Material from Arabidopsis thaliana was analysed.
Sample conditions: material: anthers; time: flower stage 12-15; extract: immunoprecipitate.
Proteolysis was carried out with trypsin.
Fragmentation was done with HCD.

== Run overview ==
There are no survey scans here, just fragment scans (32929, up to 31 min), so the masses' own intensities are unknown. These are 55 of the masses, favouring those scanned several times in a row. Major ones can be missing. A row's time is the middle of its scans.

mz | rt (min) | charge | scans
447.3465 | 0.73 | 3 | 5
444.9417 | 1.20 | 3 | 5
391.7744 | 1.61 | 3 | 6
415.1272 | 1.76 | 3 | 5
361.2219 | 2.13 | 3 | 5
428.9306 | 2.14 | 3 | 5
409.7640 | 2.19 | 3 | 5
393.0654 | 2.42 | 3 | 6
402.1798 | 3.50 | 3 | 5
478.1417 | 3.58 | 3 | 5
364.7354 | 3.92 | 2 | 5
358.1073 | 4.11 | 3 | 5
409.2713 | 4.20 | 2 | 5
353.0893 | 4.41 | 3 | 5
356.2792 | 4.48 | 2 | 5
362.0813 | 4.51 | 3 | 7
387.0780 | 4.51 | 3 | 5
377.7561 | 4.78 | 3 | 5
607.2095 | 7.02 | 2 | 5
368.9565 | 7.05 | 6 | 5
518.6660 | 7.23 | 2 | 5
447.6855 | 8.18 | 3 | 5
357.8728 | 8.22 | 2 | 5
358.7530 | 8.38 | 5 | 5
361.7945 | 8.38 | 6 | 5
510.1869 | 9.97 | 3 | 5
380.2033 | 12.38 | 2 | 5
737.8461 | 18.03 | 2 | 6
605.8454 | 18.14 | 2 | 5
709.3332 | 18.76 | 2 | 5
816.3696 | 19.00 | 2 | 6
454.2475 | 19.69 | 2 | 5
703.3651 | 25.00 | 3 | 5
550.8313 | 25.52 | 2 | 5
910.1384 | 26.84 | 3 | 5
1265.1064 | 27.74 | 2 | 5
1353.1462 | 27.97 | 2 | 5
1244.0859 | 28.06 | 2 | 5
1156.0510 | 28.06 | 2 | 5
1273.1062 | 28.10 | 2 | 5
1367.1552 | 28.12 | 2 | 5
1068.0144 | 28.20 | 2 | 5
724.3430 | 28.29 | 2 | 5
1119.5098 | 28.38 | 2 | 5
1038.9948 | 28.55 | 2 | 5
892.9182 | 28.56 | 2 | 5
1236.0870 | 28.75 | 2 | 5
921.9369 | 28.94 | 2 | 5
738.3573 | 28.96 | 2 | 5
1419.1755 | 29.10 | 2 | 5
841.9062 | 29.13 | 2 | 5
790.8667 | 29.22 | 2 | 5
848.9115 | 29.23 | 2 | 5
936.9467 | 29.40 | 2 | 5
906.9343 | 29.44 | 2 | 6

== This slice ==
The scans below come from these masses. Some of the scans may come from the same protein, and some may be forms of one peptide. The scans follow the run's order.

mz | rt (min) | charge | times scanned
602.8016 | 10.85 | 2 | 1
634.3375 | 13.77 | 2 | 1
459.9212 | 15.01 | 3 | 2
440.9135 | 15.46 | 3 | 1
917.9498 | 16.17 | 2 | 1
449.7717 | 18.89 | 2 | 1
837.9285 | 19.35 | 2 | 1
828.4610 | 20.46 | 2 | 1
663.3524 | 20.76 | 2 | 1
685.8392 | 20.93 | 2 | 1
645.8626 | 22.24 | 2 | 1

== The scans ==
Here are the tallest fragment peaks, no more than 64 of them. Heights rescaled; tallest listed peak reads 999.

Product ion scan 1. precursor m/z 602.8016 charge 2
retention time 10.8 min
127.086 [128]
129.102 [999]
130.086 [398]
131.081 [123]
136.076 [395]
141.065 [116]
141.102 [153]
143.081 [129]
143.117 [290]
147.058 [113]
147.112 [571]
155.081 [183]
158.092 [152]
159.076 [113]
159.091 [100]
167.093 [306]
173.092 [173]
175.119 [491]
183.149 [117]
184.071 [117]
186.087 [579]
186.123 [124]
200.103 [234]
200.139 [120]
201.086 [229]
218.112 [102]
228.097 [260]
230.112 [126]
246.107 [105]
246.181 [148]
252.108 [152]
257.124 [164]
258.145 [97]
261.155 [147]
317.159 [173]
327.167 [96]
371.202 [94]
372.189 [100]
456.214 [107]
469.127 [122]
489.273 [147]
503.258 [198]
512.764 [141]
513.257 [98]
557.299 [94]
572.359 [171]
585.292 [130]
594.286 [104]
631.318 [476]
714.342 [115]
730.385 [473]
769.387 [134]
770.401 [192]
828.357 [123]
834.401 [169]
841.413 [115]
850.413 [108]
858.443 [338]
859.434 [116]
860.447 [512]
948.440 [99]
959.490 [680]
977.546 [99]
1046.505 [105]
Likeliest peptide: [Carbamidomethyl]-TWGGKEENVK - strong, 85%; or another sequence or form - very weak, 15%
Source protein: Fructose-bisphosphate aldolase 6, cytosolic (FBA6, Q9SJQ9) (or a close relative)
Fragment assignments: 129.102 = y1-H2O; 130.086 = y1-NH3; 131.081 = a1; 147.112 = y1; 159.076 = b1; 159.091 = W immonium; 246.181 = y2; 317.159 = a2; 594.286 = precursor-NH3(2+); 828.357 = b7-NH3; 860.447 = y8

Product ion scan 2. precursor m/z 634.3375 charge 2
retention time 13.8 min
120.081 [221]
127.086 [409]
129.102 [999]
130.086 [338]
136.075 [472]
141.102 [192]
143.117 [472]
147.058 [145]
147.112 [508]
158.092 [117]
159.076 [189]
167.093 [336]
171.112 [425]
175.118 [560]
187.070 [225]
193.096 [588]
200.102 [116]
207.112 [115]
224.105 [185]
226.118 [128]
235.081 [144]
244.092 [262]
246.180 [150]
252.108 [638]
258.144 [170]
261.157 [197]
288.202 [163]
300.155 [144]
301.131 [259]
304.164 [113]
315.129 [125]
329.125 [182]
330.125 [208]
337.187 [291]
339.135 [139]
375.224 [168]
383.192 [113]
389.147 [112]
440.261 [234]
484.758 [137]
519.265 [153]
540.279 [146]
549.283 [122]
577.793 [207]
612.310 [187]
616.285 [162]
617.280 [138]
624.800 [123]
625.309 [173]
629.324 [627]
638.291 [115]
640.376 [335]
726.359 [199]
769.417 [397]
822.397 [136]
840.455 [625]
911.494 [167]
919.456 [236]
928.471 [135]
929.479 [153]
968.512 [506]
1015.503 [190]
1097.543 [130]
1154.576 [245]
Likeliest peptide: LGEGAAESLH[Carbamidomethyl]VK - strong, 90%
Source protein: Fructose-bisphosphate aldolase 6, cytosolic (FBA6, Q9SJQ9)
Fragment assignments: 129.102 = y1-H2O; 130.086 = y1-NH3; 143.117 = a2; 147.112 = y1; 171.112 = b2; 200.102 = int. GAA; 244.092 = int. GEG; 246.180 = y2; 300.155 = b3; 315.129 = int. GEGA; 440.261 = y3; 484.758 = y9(2+); 540.279 = y10-H2O(2+); 549.283 = y10(2+); 577.793 = y11(2+); 640.376 = y5; 769.417 = y6; 840.455 = y7; 911.494 = y8; 968.512 = y9; 1097.543 = y10; 1154.576 = y11

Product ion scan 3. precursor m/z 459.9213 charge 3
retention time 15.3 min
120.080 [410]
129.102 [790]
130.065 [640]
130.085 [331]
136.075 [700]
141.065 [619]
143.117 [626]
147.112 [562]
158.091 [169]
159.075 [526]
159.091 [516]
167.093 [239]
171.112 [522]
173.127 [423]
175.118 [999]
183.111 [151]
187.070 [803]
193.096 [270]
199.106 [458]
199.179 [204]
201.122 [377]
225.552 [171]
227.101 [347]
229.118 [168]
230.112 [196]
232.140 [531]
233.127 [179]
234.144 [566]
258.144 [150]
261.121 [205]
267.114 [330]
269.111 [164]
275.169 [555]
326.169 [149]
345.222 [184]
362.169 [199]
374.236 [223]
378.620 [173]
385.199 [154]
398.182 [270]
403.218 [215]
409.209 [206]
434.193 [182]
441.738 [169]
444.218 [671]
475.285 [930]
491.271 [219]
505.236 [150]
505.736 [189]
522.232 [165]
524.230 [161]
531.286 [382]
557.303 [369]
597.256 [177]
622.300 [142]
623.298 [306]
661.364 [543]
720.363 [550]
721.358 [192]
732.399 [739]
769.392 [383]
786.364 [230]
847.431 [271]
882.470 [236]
Likeliest peptide: VAPEVIAEH[Carbamidomethyl]TVR - very weak, 25%; or VAPEVIAE[Carbamidomethyl]HTVR - very weak, 10%; or another sequence or form - moderate, 65%
The fragments leave the site open.
Source protein: Fructose-bisphosphate aldolase 6, cytosolic (FBA6, Q9SJQ9), if the peptide is right
Fragment assignments (best match): 143.117 = a2; 158.091 = y1-NH3; 171.112 = b2; 175.118 = y1; 385.199 = y6(2+); 403.218 = y10(3+); 441.738 = y7(2+); 491.271 = y8(2+); 769.392 = y6; 882.470 = y7

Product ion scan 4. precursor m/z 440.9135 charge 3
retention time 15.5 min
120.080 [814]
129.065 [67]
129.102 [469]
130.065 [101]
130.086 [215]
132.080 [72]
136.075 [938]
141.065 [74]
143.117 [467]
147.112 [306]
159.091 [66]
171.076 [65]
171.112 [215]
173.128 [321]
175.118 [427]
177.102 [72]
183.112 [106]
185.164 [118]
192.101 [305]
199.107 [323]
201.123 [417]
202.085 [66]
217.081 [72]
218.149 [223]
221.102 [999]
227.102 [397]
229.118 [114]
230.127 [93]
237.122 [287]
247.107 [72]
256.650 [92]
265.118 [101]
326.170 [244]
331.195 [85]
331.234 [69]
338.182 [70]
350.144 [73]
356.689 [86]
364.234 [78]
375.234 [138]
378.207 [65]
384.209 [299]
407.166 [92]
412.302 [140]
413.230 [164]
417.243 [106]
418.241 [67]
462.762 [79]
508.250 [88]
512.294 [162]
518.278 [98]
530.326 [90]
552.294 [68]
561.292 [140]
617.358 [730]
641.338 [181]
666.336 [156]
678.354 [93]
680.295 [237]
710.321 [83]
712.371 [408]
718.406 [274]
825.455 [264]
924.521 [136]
Likeliest peptide: VAPEVIAEHTVR - very strong, 99%
Source protein: Fructose-bisphosphate aldolase 6, cytosolic (FBA6, Q9SJQ9)
Fragment assignments: 143.117 = a2; 171.112 = b2; 175.118 = y1; 256.650 = y4(2+); 326.170 = int. PEV; 338.182 = int. HTV; 356.689 = y6(2+); 375.234 = y3; 384.209 = y10(3+); 413.230 = y7(2+); 462.762 = y8(2+); 512.294 = y4; 518.278 = y9-H2O(2+); 641.338 = y5; 712.371 = y6; 825.455 = y7; 924.521 = y8

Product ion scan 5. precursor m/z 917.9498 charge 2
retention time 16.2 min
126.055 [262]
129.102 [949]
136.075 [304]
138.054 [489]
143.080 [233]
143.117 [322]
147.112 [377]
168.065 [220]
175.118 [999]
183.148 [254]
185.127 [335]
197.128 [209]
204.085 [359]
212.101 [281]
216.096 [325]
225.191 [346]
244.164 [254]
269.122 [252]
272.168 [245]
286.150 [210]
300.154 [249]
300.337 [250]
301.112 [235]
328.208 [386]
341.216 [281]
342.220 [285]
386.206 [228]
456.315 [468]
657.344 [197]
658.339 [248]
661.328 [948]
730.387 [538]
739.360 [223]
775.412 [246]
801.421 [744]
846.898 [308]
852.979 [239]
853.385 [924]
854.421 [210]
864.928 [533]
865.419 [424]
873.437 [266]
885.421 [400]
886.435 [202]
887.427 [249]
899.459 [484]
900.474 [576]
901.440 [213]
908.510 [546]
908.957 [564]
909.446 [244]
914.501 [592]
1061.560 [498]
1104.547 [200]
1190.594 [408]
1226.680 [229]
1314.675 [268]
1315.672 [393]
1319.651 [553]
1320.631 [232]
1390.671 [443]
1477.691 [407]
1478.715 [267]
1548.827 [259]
Likeliest peptide: AASQSAEEFLASENRPK - very strong, 99%
Source protein: Villin-2 (VLN2, O81644)
Fragment assignments: 129.102 = y1-H2O; 143.080 = b2; 147.112 = y1; 212.101 = b3-H2O; 244.164 = y2; 730.387 = y6; 739.360 = y13(2+); 801.421 = y7; 846.898 = y15(2+); 873.437 = y16-H2O(2+); 908.957 = precursor-H2O(2+); 909.446 = precursor-NH3(2+); 914.501 = y8; 1061.560 = y9; 1190.594 = y10; 1319.651 = y11; 1390.671 = y12; 1477.691 = y13

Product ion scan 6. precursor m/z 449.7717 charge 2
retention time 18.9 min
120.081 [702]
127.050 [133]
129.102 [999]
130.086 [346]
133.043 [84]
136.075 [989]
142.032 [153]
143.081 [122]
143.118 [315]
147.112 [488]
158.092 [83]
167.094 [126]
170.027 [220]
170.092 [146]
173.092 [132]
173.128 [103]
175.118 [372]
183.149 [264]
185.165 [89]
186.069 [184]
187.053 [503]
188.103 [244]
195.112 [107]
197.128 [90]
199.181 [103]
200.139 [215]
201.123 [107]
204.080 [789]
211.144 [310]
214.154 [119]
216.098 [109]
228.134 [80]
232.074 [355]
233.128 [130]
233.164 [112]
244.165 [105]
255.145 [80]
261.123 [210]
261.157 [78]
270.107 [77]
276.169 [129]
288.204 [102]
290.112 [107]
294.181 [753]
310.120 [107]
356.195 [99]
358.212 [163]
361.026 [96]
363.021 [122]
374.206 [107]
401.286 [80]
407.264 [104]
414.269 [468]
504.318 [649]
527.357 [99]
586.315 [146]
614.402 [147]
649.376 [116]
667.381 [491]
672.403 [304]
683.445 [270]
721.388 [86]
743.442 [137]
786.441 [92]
Likeliest peptide: [Carbamidomethyl]-SAGVLPGIK - very weak, 35%; or another sequence or form - moderate, 65%
Source protein: Fructose-bisphosphate aldolase 6, cytosolic (FBA6, Q9SJQ9), if the peptide is right
Fragment assignments: 129.102 = y1-H2O; 130.086 = y1-NH3; 147.112 = y1; 188.103 = a2; 216.098 = b2; 414.269 = y4; 527.357 = y5; 683.445 = y7

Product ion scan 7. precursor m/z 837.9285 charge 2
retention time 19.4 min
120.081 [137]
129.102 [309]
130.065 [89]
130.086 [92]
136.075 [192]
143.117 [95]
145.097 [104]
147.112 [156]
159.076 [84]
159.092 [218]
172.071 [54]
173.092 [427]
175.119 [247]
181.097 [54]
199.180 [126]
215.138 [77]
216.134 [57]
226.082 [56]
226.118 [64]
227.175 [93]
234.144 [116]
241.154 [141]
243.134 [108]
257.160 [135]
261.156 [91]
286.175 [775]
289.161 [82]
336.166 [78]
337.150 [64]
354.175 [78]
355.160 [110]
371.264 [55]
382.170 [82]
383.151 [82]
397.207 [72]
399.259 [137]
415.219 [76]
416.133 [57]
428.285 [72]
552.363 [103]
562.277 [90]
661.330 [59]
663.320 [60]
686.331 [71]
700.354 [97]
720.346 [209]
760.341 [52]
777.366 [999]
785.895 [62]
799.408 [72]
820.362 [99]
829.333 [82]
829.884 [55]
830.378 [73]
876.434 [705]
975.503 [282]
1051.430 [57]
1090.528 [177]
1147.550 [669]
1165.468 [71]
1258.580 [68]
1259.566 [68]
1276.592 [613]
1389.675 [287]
Likeliest peptide: TAIIEGDVVGGTC[Propionamide]VNR - moderate, 75%; or another sequence or form - very weak, 25%
Source protein: Dihydrolipoyl dehydrogenase 1, chloroplastic (LPD1, A8MS68) (or a close relative), if the peptide is right
Fragment assignments: 145.097 = a2; 159.076 = int. GT; 173.092 = b2; 175.119 = y1; 199.180 = int. II-CO; 215.138 = int. IE-CO; 227.175 = int. II; 243.134 = int. IE; 286.175 = b3; 289.161 = y2; 371.264 = a4; 399.259 = b4; 562.277 = y4; 663.320 = y5; 686.331 = y13-H2O(2+); 700.354 = b7; 720.346 = y6; 760.341 = y7-NH3; 777.366 = y7; 876.434 = y8; 975.503 = y9; 1090.528 = y10; 1147.550 = y11; 1258.580 = y12-H2O; 1259.566 = y12-NH3; 1276.592 = y12; 1389.675 = y13

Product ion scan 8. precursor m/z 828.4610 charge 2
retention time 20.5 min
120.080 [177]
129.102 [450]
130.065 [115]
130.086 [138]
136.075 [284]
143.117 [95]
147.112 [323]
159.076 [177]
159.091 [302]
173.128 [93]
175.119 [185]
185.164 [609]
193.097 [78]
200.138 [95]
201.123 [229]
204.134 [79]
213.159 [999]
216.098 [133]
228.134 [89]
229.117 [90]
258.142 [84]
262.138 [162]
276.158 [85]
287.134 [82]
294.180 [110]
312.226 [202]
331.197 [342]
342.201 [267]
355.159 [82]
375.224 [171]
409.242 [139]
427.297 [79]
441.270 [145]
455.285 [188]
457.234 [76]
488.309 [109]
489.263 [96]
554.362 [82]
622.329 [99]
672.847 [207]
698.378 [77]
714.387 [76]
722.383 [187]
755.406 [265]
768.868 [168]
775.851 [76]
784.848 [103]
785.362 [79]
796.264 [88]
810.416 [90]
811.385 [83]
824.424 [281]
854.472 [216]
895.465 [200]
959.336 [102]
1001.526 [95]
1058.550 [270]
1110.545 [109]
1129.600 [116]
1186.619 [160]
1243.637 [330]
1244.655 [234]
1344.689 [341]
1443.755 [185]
Likeliest peptide: IVVTGGAGFVGSHLVDK - very strong, 99%
Source protein: UDP-glucuronic acid decarboxylase 1 (UXS1, Q8VZC0)
Fragment assignments: 120.080 = F immonium; 129.102 = y1-H2O; 130.086 = y1-NH3; 147.112 = y1; 159.076 = int. TG; 173.128 = int. VT-CO; 185.164 = a2; 201.123 = int. VT; 213.159 = b2; 216.098 = int. TGG; 258.142 = int. VTG; 262.138 = y2; 287.134 = int. TGGA; 312.226 = b3; 622.329 = y13(2+); 672.847 = y14(2+); 698.378 = y6; 722.383 = y15(2+); 755.406 = y7; 854.472 = y8; 1001.526 = y9; 1058.550 = y10; 1129.600 = y11; 1186.619 = y12; 1243.637 = y13; 1344.689 = y14; 1443.755 = y15

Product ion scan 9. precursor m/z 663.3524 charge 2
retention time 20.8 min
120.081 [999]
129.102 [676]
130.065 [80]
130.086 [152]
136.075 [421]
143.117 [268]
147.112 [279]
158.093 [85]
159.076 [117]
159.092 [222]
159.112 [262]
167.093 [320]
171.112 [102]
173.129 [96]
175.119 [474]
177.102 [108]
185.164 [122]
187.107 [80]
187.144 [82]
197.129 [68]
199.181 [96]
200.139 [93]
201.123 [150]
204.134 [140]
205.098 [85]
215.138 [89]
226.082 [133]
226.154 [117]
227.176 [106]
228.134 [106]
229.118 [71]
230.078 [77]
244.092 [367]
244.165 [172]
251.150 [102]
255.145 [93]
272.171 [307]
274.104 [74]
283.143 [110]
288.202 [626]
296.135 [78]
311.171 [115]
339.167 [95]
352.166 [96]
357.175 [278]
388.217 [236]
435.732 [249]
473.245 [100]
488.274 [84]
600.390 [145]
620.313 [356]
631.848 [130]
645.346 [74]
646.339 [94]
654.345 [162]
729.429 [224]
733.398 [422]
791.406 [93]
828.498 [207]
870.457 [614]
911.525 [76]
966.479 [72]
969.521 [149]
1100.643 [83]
Likeliest peptide: ENLVHLFSNPR - very strong, 99%
Source protein: UDP-glucuronic acid decarboxylase 1 (UXS1, Q8VZC0)
Fragment assignments: 120.081 = F immonium; 158.093 = y1-NH3; 175.119 = y1; 226.082 = b2-H2O; 244.092 = b2; 255.145 = y2-NH3; 272.171 = y2; 339.167 = b3-H2O; 357.175 = b3; 435.732 = y7(2+); 473.245 = y4; 620.313 = y5; 654.345 = precursor-H2O(2+); 733.398 = y6; 870.457 = y7; 969.521 = y8

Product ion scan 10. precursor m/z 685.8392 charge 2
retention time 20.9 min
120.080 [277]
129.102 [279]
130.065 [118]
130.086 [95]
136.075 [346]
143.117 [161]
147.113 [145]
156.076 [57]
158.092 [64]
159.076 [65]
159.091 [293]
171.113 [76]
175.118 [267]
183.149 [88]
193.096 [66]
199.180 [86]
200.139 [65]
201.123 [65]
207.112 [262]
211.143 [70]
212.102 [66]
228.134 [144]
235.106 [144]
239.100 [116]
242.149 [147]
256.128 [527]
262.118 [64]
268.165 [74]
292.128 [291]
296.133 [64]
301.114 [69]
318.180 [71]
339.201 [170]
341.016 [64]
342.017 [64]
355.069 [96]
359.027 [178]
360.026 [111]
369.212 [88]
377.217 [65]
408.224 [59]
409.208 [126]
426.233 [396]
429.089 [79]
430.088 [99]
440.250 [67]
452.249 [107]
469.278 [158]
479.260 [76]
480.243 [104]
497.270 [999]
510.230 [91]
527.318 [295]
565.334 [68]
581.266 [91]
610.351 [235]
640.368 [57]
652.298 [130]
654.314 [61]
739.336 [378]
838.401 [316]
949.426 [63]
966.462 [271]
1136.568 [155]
Likeliest peptide: SFGLQVSAAGYDR - very strong, 99%
Source protein: Dihydrolipoyl dehydrogenase 1, chloroplastic (LPD1, A8MS68)
Fragment assignments: 120.080 = F immonium; 136.075 = Y immonium; 158.092 = y1-NH3; 175.118 = y1; 207.112 = a2; 235.106 = b2; 292.128 = b3; 318.180 = int. FGL; 510.230 = y4; 581.266 = y5; 652.298 = y6; 739.336 = y7; 838.401 = y8; 949.426 = y9-NH3; 966.462 = y9; 1136.568 = y11

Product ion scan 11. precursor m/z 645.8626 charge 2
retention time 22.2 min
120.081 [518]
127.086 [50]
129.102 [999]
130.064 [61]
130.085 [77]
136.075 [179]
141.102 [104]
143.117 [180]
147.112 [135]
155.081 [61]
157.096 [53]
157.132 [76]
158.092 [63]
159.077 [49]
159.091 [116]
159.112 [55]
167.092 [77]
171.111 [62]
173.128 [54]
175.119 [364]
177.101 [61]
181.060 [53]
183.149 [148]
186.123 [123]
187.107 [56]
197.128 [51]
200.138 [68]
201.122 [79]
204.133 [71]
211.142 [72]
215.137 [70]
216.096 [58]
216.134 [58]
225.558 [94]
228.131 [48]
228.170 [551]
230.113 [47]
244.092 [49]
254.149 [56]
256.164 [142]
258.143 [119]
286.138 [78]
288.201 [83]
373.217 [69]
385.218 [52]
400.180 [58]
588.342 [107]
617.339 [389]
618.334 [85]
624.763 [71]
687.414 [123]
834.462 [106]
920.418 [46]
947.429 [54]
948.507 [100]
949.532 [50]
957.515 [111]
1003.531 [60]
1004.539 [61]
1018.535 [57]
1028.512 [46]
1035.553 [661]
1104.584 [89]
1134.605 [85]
Likeliest peptide: [Carbamidomethyl]-VVSNFVAQTIR - moderate, 80%; or another sequence or form - very weak, 20%
Source protein: UDP-glucuronic acid decarboxylase 1 (UXS1, Q8VZC0), if the peptide is right
Fragment assignments: 120.081 = F immonium; 129.102 = a1; 143.117 = int. VA-CO; 157.096 = b1; 158.092 = y1-NH3; 159.112 = int. VS-CO; 171.111 = int. VA; 175.119 = y1; 187.107 = int. VS; 197.128 = int. TI-H2O; 215.137 = int. TI; 228.170 = a2; 230.113 = int. QT; 256.164 = b2; 288.201 = y2; 588.342 = y5; 687.414 = y6; 834.462 = y7; 948.507 = y8; 1003.531 = b9; 1004.539 = b9 M+1; 1018.535 = y9-NH3; 1035.553 = y9; 1134.605 = y10

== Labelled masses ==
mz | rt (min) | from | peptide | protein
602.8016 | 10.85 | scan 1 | [Carbamidomethyl]-TWGGKEENVK | FBA6 (or a close relative)
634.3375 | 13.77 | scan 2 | LGEGAAESLH[Carbamidomethyl]VK | FBA6
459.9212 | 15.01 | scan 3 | VAPEVIAEH[Carbamidomethyl]TVR (only a guess) | FBA6, if the peptide is right
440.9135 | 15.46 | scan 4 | VAPEVIAEHTVR | FBA6
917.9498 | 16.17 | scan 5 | AASQSAEEFLASENRPK | VLN2
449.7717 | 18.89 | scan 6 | [Carbamidomethyl]-SAGVLPGIK (only a guess) | FBA6, if the peptide is right
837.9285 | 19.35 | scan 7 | TAIIEGDVVGGTC[Propionamide]VNR (uncertain) | LPD1 (or a close relative), if the peptide is right
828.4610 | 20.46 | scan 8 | IVVTGGAGFVGSHLVDK | UXS1
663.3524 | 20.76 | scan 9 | ENLVHLFSNPR | UXS1
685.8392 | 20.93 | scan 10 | SFGLQVSAAGYDR | LPD1
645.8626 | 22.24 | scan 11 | [Carbamidomethyl]-VVSNFVAQTIR (uncertain) | UXS1, if the peptide is right

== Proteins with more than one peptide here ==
- Scans 1, 2 and 4: 3 peptides of Fructose-bisphosphate aldolase 6, cytosolic (FBA6, Q9SJQ9). These scans cover residues 238-249, 307-316 and 343-354 of its 358 residues. 1 of the peptides could also come from a close relative. Scans 3 and 6 may belong here too.
- Scans 8 and 9: 2 peptides of UDP-glucuronic acid decarboxylase 1 (UXS1, Q8VZC0). These scans cover residues 122-138 and 158-168 of its 435 residues. Scan 11 may belong here too.